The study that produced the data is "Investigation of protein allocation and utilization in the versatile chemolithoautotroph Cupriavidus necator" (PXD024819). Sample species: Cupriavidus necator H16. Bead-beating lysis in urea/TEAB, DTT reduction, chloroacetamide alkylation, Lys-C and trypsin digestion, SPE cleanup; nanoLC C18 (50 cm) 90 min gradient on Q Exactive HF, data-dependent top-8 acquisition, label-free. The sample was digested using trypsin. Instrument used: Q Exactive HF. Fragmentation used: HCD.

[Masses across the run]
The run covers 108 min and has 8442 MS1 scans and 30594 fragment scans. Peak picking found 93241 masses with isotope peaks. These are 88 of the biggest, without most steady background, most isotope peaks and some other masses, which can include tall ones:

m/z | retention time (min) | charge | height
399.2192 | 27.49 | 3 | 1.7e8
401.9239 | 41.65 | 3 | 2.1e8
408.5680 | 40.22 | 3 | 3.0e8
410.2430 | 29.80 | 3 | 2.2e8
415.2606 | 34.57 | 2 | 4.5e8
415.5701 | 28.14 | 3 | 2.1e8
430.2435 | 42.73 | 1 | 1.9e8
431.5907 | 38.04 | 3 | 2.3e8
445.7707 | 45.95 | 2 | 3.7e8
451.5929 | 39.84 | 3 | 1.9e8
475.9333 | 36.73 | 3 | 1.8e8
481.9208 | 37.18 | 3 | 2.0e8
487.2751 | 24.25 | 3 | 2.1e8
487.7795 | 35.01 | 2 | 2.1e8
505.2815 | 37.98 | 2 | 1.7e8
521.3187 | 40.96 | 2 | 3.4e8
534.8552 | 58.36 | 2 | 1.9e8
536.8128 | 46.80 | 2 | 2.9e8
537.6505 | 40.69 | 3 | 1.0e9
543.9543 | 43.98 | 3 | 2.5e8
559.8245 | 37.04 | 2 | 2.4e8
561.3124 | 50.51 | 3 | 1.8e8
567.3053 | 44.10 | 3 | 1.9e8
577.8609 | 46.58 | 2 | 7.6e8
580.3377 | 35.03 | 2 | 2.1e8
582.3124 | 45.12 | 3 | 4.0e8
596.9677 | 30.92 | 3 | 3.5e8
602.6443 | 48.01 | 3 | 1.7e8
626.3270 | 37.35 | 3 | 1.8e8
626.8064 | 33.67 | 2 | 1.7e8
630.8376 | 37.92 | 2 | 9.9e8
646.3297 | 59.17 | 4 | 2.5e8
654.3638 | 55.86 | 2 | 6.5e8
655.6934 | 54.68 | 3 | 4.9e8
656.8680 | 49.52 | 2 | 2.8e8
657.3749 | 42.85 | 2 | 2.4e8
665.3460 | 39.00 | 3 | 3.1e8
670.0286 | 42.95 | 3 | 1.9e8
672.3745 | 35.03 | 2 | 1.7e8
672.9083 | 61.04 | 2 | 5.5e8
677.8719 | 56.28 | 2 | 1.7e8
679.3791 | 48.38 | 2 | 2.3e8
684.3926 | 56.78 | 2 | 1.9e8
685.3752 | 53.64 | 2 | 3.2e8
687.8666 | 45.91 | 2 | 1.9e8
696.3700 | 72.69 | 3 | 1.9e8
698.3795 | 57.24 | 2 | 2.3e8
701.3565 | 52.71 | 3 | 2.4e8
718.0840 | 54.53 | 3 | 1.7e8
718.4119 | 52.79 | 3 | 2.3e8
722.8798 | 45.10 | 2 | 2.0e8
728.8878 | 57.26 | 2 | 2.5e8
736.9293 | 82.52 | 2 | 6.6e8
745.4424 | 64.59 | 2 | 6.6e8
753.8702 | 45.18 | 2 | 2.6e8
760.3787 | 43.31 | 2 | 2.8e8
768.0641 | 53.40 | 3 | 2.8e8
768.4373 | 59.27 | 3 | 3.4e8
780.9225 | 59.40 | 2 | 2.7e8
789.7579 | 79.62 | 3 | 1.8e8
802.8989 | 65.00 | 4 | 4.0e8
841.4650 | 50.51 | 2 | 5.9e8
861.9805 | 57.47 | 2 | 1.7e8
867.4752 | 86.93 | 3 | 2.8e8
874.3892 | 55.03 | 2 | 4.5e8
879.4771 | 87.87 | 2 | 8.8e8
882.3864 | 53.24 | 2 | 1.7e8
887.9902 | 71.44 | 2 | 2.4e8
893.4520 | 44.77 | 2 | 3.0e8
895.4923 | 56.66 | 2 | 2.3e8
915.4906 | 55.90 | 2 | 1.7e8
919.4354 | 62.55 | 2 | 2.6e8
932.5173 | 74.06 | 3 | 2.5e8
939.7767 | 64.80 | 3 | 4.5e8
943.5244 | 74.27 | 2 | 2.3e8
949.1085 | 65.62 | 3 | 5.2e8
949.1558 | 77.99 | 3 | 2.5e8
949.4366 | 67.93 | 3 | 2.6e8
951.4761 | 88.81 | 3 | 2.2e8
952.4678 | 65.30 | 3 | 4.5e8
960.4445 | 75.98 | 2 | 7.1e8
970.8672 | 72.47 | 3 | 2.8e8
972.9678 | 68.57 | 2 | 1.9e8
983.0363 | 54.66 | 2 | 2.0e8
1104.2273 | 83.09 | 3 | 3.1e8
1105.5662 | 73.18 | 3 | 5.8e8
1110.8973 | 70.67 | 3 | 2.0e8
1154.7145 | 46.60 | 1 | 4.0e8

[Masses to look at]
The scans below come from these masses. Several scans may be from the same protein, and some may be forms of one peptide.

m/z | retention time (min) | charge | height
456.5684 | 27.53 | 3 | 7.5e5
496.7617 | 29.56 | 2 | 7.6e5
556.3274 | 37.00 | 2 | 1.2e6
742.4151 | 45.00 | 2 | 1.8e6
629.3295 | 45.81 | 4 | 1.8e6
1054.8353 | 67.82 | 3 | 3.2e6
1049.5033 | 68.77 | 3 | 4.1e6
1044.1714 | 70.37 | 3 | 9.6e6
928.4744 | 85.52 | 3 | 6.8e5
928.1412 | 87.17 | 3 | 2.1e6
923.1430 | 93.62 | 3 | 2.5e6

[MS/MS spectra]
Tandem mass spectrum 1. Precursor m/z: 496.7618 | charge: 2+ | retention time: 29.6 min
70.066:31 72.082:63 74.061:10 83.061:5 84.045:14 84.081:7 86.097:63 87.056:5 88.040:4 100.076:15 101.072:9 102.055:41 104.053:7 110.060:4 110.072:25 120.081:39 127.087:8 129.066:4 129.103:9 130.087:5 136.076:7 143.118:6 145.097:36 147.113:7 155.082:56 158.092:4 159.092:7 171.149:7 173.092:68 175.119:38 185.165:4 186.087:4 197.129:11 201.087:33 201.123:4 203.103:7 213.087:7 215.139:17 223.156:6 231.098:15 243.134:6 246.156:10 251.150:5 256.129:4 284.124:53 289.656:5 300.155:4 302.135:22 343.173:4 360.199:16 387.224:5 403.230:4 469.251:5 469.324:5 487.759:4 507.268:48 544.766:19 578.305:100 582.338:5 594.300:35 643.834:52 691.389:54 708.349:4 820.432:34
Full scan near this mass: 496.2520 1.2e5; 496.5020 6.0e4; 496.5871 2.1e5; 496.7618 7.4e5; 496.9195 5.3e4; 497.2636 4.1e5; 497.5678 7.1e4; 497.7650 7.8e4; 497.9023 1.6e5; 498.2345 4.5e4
Likeliest peptide: ATEIAFNAR - 0.99
Assigned peaks: 578.31 (y5) | 173.09 (b2) | 86.10 (imm(L/I)) | 155.08 (b2-H2O) | 691.39 (y6) | 284.12 (b3-H2O) | 507.27 (y4) | 102.06 (imm(E)) | 120.08 (imm(F)) | 175.12 (y1) | 145.10 (a2) | 820.43 (y7) | 302.14 (b3) | 215.14 (internal EI-CO) | 360.20 (y3) | 231.10 (internal TE) | 84.05 (imm(E-H2O)) | 246.16 (y2) | 74.06 (imm(T)) | 213.09 (internal TE-H2O) | 203.10 (internal TE-CO) | 243.13 (internal EI) | 289.66 (y5++) | 87.06 (imm(N)) | 343.17 (y3-NH3) | 158.09 (y1-NH3) | 186.09 (internal NA) | 487.76 (precursor-H2O++)

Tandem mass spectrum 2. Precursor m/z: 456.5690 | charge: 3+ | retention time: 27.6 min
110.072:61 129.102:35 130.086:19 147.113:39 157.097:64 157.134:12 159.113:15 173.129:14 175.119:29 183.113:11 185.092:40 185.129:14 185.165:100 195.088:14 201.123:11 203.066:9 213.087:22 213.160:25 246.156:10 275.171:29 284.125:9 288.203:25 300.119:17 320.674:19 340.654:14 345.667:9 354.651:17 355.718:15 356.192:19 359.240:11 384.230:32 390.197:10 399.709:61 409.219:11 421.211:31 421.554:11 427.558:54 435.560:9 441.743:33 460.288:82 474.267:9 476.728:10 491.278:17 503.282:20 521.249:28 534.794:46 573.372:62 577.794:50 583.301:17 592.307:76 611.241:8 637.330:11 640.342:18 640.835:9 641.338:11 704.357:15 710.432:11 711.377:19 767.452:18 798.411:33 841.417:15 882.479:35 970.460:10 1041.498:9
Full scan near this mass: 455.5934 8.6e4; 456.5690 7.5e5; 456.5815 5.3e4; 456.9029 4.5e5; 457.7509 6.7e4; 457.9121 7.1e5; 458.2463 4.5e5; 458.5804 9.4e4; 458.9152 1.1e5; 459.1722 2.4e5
Likeliest peptide: SPDSVN(+0.98)GHITLAR - 0.99
Assigned peaks: 460.29 (y4) | 592.31 (y11++) | 157.10 (a2) | 573.37 (y5) | 110.07 (imm(H)) | 427.56 (y12+++) | 534.79 (y10++) | 185.09 (b2) | 882.48 (y8) | 441.74 (y8++) | 384.23 (y7++) | 175.12 (y1) | 213.09 (internal PD) | 767.45 (y7) | 491.28 (y9++) | 583.30 (y11-H2O++) | 300.12 (b3) | 355.72 (y6++) | 195.09 (internal GH) | 185.13 (internal LA) | 157.13 (internal LA-CO) | 359.24 (y3) | 409.22 (internal GHIT) | 710.43 (y6) | 641.34 (y12++ isotope) | 246.16 (y2) | 203.07 (internal DS) | 640.84 (y12++)

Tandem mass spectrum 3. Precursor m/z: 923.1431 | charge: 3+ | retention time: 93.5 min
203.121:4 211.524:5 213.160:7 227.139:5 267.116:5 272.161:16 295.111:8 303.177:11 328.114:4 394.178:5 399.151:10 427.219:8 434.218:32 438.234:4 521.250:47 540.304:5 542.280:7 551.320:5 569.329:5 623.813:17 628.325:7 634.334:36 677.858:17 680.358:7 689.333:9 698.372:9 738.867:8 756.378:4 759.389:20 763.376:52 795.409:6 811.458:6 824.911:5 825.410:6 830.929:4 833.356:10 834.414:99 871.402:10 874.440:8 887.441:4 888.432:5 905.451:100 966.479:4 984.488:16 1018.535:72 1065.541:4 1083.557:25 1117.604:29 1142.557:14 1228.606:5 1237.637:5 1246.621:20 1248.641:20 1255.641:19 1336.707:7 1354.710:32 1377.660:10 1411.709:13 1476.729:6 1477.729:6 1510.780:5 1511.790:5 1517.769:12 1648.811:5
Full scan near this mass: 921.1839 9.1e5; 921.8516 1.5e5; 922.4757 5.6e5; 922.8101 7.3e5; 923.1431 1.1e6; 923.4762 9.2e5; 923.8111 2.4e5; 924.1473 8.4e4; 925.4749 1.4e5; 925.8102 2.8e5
Likeliest peptide: SALPSLELTDDIVYMVLAAEISMQR picked at isotope +2 - 0.99
Assigned peaks: 905.45 (y8) | 834.41 (y7) | 1018.54 (y9) | 763.38 (y6) | 521.25 (y4) | 634.33 (y5) | 434.22 (y3) | 1354.71 (b13) | 1117.60 (y10) | 1248.64 (y11) | 1255.64 (b12) | 272.16 (b3) | 1142.56 (b11) | 1411.71 (y12) | 1517.77 (b14) | 303.18 (y2) | 698.37 (b7) | 427.22 (internal PSLE) | 295.11 (internal YM) | 680.36 (b7-H2O) | 1336.71 (b13-H2O) | 213.16 (internal IV) | 811.46 (b8) | 888.43 (y8-NH3) | 540.30 (internal PSLEL) | 394.18 (internal VYM) | 267.12 (internal YM-CO) | 551.32 (b6-H2O) | 1237.64 (b12-H2O) | 1511.79 (y13 isotope) | 569.33 (b6) | 1648.81 (b15) | 1510.78 (y13) | 438.23 (b5-H2O) | 887.44 (y8-H2O)

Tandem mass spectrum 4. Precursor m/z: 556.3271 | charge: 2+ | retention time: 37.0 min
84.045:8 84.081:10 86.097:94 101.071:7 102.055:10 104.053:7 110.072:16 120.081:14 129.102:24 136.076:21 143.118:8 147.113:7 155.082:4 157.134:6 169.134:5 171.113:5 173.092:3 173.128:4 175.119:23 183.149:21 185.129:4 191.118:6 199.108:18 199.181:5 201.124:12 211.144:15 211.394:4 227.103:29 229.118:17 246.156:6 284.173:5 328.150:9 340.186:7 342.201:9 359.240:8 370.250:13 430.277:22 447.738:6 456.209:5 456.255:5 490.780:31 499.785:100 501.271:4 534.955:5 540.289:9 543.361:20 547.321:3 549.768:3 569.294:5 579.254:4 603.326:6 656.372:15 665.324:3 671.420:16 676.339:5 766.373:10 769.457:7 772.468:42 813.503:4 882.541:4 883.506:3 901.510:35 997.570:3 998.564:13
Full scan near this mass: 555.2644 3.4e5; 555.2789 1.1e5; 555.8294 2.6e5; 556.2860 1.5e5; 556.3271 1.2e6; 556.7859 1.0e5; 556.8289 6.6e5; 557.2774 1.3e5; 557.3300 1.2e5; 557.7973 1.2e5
Likeliest peptide: LPETQLALAR - 0.99
Assigned peaks: 499.79 (y9++) | 86.10 (imm(L/I)) | 772.47 (y7) | 901.51 (y8) | 490.78 (y9-H2O++) | 227.10 (internal PE) | 175.12 (y1) | 430.28 (y4) | 183.15 (a2) | 543.36 (y5) | 199.11 (internal PE-CO) | 671.42 (y6) | 211.14 (b2) | 998.56 (y9) | 102.06 (imm(E)) | 328.15 (internal PET) | 359.24 (y3) | 84.05 (imm(E-H2O)) | 340.19 (b3) | 101.07 (imm(Q)) | 157.13 (internal LA-CO) | 246.16 (y2) | 456.21 (internal PETQ) | 569.29 (b5) | 185.13 (internal LA) | 547.32 (precursor-H2O++) | 883.51 (y8-H2O)

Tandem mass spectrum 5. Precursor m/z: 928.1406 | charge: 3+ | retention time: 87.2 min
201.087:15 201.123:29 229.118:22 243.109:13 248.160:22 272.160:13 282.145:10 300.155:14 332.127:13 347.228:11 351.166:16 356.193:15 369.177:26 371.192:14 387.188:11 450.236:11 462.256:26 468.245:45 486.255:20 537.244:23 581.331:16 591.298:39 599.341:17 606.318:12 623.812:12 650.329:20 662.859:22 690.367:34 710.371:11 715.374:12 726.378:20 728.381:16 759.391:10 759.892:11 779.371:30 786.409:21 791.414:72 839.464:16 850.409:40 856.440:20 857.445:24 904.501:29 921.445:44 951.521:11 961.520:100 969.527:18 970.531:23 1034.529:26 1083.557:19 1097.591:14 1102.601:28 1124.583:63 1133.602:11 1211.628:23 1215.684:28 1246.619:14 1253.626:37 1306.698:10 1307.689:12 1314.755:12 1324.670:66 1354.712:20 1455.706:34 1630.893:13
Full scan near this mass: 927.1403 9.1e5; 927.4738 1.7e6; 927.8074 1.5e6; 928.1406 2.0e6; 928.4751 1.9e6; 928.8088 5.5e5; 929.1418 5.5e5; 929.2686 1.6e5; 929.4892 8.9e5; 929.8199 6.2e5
Likeliest peptide: SALPSLELTDDIVYMVLAAEISM(+15.99)QR picked at isotope +1 - 0.90
Assigned peaks: 921.45 (y8) | 850.41 (y7) | 779.37 (y6) | 1034.53 (y9) | 857.45 (y8-CH4SO) | 970.53 (y9-CH4SO) | 537.24 (y4) | 786.41 (y7-CH4SO) | 1354.71 (b13) | 650.33 (y5) | 1246.62 (y11-H2O) | 272.16 (b3) | 623.81 (y11-H2O++) | 715.37 (y6-CH4SO) | 1133.60 (y10)

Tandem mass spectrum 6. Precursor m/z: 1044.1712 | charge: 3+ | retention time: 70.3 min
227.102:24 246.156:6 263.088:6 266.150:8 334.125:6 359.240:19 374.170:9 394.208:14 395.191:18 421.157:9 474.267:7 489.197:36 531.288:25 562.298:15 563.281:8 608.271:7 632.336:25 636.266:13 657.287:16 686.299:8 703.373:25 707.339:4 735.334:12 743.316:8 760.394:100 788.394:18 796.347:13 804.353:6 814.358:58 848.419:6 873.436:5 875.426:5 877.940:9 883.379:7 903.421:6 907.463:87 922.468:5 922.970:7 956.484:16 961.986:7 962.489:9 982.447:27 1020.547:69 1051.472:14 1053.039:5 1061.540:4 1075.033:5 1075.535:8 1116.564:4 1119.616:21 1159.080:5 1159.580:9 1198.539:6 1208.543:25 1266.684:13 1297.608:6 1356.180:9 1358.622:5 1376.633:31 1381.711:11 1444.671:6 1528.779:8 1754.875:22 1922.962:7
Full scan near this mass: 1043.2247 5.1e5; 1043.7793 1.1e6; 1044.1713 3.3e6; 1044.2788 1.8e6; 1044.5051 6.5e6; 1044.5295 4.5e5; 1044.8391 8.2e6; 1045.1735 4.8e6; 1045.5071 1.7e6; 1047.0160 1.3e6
Likeliest peptide: MMASPPAGAPAPEPAPEFDFVLFGATGDLAR - 0.99
Assigned peaks: 760.39 (y8) | 907.46 (y9) | 1020.55 (y10) | 814.36 (b9) | 489.20 (internal PEFD) | 1376.63 (b15) | 982.45 (b11) | 632.34 (y6) | 531.29 (y5) | 703.37 (y7) | 1208.54 (b13) | 227.10 (internal PE) | 1754.88 (y16) | 1119.62 (y11) | 359.24 (y3) | 395.19 (internal PAPE) | 657.29 (internal PAPEFD) | 394.21 (internal PPAGA) | 636.27 (internal PEFDF) | 1266.68 (y12) | 796.35 (b9-H2O) | 735.33 (internal PEFDFV) | 1381.71 (y13) | 374.17 (internal PEF) | 962.49 (y18++ isotope) | 877.94 (y16++) | 421.16 (b4) | 1159.58 (y22++ isotope) | 1075.54 (y20++ isotope) | 563.28 (internal PAPEPA) | 1528.78 (y14) | 686.30 (b7) | 266.15 (y5++) | 743.32 (b8) | 474.27 (y4) | 961.99 (y18++) | 1922.96 (y18) | 263.09 (b2) | 334.13 (b3) | 246.16 (y2) | 1159.08 (y22++) | 1075.03 (y20++) | 1358.62 (b15-H2O)

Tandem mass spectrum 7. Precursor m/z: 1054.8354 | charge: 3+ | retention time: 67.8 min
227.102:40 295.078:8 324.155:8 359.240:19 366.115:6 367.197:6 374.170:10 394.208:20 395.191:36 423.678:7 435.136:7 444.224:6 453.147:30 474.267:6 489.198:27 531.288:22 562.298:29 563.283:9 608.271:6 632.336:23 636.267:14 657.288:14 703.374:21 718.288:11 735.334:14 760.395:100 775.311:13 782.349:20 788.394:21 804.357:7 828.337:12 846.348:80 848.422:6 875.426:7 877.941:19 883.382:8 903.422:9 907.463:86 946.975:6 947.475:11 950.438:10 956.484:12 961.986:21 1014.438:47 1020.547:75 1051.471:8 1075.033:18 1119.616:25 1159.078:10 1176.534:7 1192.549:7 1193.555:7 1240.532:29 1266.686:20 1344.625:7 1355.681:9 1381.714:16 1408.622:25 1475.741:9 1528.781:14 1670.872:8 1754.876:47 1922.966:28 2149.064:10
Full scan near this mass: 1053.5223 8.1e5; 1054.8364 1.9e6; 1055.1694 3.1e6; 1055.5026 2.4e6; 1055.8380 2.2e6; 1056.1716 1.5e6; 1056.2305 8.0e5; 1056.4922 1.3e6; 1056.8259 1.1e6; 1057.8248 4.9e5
Against scan 6, this peptide measures about 31.99 Da heavier. Recurring here: scan 6's y13, y14, y16, y16++, y18, y18++, y20++ and y22++. Moved by the same mass: that scan's b2 to 295.08, b3 to 366.12, b4 to 453.15, b7 to 718.29, b8 to 775.31.
Likeliest peptide: M(+15.99)M(+15.99)ASPPAGAPAPEPAPEFDFVLFGATGDLAR - 0.99
Assigned peaks: 760.40 (y8) | 907.46 (y9) | 846.35 (b9) | 1020.55 (y10) | 1014.44 (b11) | 1754.88 (y16) | 227.10 (internal PE) | 395.19 (internal PAPE) | 453.15 (b4) | 1240.53 (b13) | 1922.97 (y18) | 489.20 (internal PEFD) | 1119.62 (y11) | 1408.62 (b15) | 632.34 (y6) | 531.29 (y5) | 703.37 (y7) | 961.99 (y18++) | 394.21 (internal PPAGA) | 1266.69 (y12) | 782.35 (b9-CH4SO) | 359.24 (y3) | 877.94 (y16++) | 1075.03 (y20++) | 1381.71 (y13) | 735.33 (internal PEFDFV) | 1528.78 (y14) | 636.27 (internal PEFDF) | 657.29 (internal PAPEFD) | 775.31 (b8) | 828.34 (b9-H2O) | 718.29 (b7) | 1159.08 (y22++) | 950.44 (b11-CH4SO) | 2149.06 (y20) | 374.17 (internal PEF) | 563.28 (internal PAPEPA) | 1355.68 (y27++) | 295.08 (b2) | 324.16 (internal PEP) | 1344.63 (b15-CH4SO) | 1176.53 (b13-CH4SO) | 435.14 (b4-H2O) | 474.27 (y4) | 366.12 (b3)

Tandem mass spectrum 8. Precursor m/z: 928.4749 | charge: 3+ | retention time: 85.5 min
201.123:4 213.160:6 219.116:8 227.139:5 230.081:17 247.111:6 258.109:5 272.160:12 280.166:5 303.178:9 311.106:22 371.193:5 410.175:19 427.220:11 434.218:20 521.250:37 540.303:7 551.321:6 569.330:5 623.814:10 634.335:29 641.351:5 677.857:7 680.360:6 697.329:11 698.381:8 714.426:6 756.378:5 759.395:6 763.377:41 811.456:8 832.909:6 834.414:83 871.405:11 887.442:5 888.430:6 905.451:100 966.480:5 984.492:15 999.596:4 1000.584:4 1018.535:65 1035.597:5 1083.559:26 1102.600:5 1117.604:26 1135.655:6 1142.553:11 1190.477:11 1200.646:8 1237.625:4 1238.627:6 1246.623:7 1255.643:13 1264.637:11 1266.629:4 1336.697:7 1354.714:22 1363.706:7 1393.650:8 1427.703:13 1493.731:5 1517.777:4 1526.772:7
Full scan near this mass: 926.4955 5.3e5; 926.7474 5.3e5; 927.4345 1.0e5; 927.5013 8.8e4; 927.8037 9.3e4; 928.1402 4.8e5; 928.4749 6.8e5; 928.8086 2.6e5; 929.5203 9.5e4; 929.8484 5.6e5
Likeliest peptide: SALPSLELTDDIVYM(+15.99)VLAAEISMQR picked at isotope +2 - 0.99
Assigned peaks: 905.45 (y8) | 834.41 (y7) | 1018.54 (y9) | 763.38 (y6) | 521.25 (y4) | 634.34 (y5) | 1117.60 (y10) | 311.11 (internal YM(+15.99)) | 1354.71 (b13) | 434.22 (y3) | 410.18 (internal VYM(+15.99)) | 1427.70 (y12) | 1255.64 (b12) | 272.16 (b3) | 427.22 (internal PSLE) | 1264.64 (y11) | 1142.55 (b11) | 623.81 (y11-H2O++) | 303.18 (y2) | 1200.65 (y11-CH4SO) | 219.12 (internal M(+15.99)V-CO) | 811.46 (b8) | 540.30 (internal PSLEL) | 1363.71 (y12-CH4SO) | 1336.70 (b13-H2O) | 1246.62 (y11-H2O) | 1526.77 (y13) | 680.36 (b7-H2O) | 551.32 (b6-H2O) | 247.11 (internal M(+15.99)V) | 213.16 (internal IV) | 888.43 (y8-NH3) | 1238.63 (b12-H2O isotope) | 641.35 (internal PSLELT) | 569.33 (b6) | 887.44 (y8-H2O) | 201.12 (internal SL) | 1237.63 (b12-H2O) | 1517.78 (b14)

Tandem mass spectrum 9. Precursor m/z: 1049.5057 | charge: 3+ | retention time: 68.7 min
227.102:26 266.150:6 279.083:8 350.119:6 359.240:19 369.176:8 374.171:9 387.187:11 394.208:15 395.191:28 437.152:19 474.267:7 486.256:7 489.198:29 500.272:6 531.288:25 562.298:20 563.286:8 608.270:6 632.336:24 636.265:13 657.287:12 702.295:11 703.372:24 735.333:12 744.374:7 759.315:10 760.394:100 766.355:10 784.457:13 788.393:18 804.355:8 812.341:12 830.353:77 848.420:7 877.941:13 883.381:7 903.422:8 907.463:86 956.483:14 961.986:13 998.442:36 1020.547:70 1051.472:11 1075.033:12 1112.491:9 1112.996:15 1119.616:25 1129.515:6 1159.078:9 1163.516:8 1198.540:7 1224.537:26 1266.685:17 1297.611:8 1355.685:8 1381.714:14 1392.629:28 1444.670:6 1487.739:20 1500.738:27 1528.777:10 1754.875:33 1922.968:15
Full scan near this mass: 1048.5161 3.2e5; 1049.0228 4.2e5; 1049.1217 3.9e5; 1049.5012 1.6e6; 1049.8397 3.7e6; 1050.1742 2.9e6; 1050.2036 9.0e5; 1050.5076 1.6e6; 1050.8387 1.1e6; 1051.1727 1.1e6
Relative to scan 7, this peptide measures about 15.99 Da lighter. Recurring here: scan 7's y14, y16, y16++, y18, y18++, y20++, y22++ and y27++. Moved by the same mass: scan 7's b2 to 279.08, b3 to 350.12, b4 to 437.15, b7 to 702.30, b8 to 759.32.
Likeliest peptide: M(+15.99)MASPPAGAPAPEPAPEFDFVLFGATGDLAR - 0.70; else MM(+15.99)ASPPAGAPAPEPAPEFDFVLFGATGDLAR - 0.30
Too few site-determining ions to place the modification firmly.
Assigned peaks for the leading candidate: 760.39 (y8) | 907.46 (y9) | 830.35 (b9) | 1020.55 (y10) | 998.44 (b11) | 1754.88 (y16) | 489.20 (internal PEFD) | 1392.63 (b15) | 395.19 (internal PAPE) | 227.10 (internal PE) | 1224.54 (b13) | 531.29 (y5) | 1119.62 (y11) | 632.34 (y6) | 703.37 (y7) | 437.15 (b4) | 359.24 (y3) | 1266.69 (y12) | 394.21 (internal PPAGA) | 1922.97 (y18) | 1381.71 (y13) | 877.94 (y16++) | 961.99 (y18++) | 636.27 (internal PEFDF) | 812.34 (b9-H2O) | 1075.03 (y20++) | 735.33 (internal PEFDFV) | 657.29 (internal PAPEFD) | 702.30 (b7) | 387.19 (internal TGDL) | 759.32 (b8) | 766.36 (b9-CH4SO) | 1528.78 (y14) | 374.17 (internal PEF) | 1159.08 (y22++) | 563.29 (internal PAPEPA) | 1355.69 (y27++) | 279.08 (b2) | 474.27 (y4) | 266.15 (y5++) | 350.12 (b3)

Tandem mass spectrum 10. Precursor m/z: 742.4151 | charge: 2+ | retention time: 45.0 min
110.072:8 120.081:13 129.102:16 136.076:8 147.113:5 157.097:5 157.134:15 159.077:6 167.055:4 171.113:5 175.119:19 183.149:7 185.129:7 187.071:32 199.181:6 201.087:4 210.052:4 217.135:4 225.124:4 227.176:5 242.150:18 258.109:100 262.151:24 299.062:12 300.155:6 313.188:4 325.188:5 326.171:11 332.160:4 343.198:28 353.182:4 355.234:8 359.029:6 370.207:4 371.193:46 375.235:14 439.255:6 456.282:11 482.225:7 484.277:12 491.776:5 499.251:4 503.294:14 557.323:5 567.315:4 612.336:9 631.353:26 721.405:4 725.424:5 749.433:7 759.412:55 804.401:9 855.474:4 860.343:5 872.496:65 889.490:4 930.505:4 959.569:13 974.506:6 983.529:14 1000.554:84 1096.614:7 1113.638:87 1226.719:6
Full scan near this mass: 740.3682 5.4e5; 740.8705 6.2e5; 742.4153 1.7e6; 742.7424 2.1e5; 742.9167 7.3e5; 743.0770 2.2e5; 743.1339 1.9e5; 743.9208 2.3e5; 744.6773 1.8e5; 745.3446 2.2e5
Likeliest peptide: GEAILQLQQQLSR - 0.99
Assigned peaks: 258.11 (b3) | 1113.64 (y9) | 1000.55 (y8) | 872.50 (y7) | 759.41 (y6) | 371.19 (b4) | 187.07 (b2) | 343.20 (a4) | 631.35 (y5) | 262.15 (y2) | 175.12 (y1) | 242.15 (internal LQ) | 157.13 (internal AI-CO) | 503.29 (y4) | 983.53 (y8-NH3) | 375.24 (y3) | 484.28 (b5) | 456.28 (a5) | 612.34 (b6) | 355.23 (internal ILQ) | 185.13 (internal AI) | 1096.61 (y9-NH3) | 1226.72 (y10) | 199.18 (internal IL-CO) | 159.08 (a2) | 557.32 (y9++) | 725.42 (b7) | 491.78 (y8-H2O++) | 227.18 (internal IL) | 353.18 (b4-H2O) | 855.47 (y7-NH3) | 201.09 (internal EA) | 370.21 (internal QLQ)

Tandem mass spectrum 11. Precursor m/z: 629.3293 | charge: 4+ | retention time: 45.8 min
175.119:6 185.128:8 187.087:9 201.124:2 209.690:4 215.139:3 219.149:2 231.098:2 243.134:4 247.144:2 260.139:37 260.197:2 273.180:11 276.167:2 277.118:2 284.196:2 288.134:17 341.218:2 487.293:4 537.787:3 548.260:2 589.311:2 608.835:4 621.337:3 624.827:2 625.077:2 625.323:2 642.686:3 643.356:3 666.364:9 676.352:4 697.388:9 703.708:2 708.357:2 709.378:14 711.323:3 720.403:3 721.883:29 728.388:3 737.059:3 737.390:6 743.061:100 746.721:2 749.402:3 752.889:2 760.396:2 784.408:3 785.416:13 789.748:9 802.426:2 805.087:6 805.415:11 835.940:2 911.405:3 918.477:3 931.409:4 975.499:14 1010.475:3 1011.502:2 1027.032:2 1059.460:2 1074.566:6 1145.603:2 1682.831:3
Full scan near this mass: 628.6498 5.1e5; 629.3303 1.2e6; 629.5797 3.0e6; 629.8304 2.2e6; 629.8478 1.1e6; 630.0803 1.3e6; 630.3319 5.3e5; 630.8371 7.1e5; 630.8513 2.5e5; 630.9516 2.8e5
Likeliest peptide: TWTEAVRIDPENETLVDTLRR - 0.99
Assigned peaks: 743.06 (y19+++) | 260.14 (a2) | 721.88 (y12++) | 288.13 (b2) | 709.38 (y18+++) | 805.42 (y20+++ isotope) | 273.18 (y4++) | 666.36 (y17+++) | 175.12 (y1) | 805.09 (y20+++) | 487.29 (y8++) | 608.84 (y10++) | 215.14 (internal TL) | 643.36 (y5-NH3) | 642.69 (y16+++) | 625.08 (precursor-NH3++++) | 625.32 (precursor-NH3++++ isotope) | 835.94 (y14++) | 231.10 (internal TE) | 624.83 (precursor-H2O++++)
Apparently also in the isolation window: LAVGLESVDDLK, 2+, precursor 629.85. Ions: 185.13 (b2) | 260.20 (y2) | 284.20 (b3) | 341.22 (b4) | 676.35 (y6) | 918.48 (y8) | 975.50 (y9) | 1074.57 (y10) | 1145.60 (y11)

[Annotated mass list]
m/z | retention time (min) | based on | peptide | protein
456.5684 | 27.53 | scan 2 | SPDSVN(+0.98)GHITLAR | O-linked N-acetylglucosamine transferase OGT (Q0KEP5)
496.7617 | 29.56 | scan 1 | ATEIAFNAR | O-linked N-acetylglucosamine transferase OGT (Q0KEP5)
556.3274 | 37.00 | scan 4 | LPETQLALAR | O-linked N-acetylglucosamine transferase OGT (Q0KEP5)
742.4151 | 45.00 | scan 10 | GEAILQLQQQLSR | O-linked N-acetylglucosamine transferase OGT (Q0KEP5)
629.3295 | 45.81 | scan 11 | TWTEAVRIDPENETLVDTLRR | O-linked N-acetylglucosamine transferase OGT (Q0KEP5)
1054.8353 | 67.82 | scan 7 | M(+15.99)M(+15.99)ASPPAGAPAPEPAPEFDFVLFGATGDLAR | zwf2
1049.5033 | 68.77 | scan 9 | M(+15.99)MASPPAGAPAPEPAPEFDFVLFGATGDLAR (site uncertain) | zwf2
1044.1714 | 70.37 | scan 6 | MMASPPAGAPAPEPAPEFDFVLFGATGDLAR | zwf2
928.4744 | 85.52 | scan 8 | SALPSLELTDDIVYM(+15.99)VLAAEISMQR picked at isotope +2 | O-linked N-acetylglucosamine transferase OGT (Q0KEP5)
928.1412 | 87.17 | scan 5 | SALPSLELTDDIVYMVLAAEISM(+15.99)QR picked at isotope +1 | O-linked N-acetylglucosamine transferase OGT (Q0KEP5)
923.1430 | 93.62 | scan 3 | SALPSLELTDDIVYMVLAAEISMQR picked at isotope +2 | O-linked N-acetylglucosamine transferase OGT (Q0KEP5)

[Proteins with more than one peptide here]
- Scans 1, 2, 3, 4, 5, 8, 10 and 11: 6 peptides of O-linked N-acetylglucosamine transferase OGT (H16_A0376, Q0KEP5). These scans cover residues 99-123, 149-157, 213-225, 246-255, 310-322 and 622-642 of its 651 residues.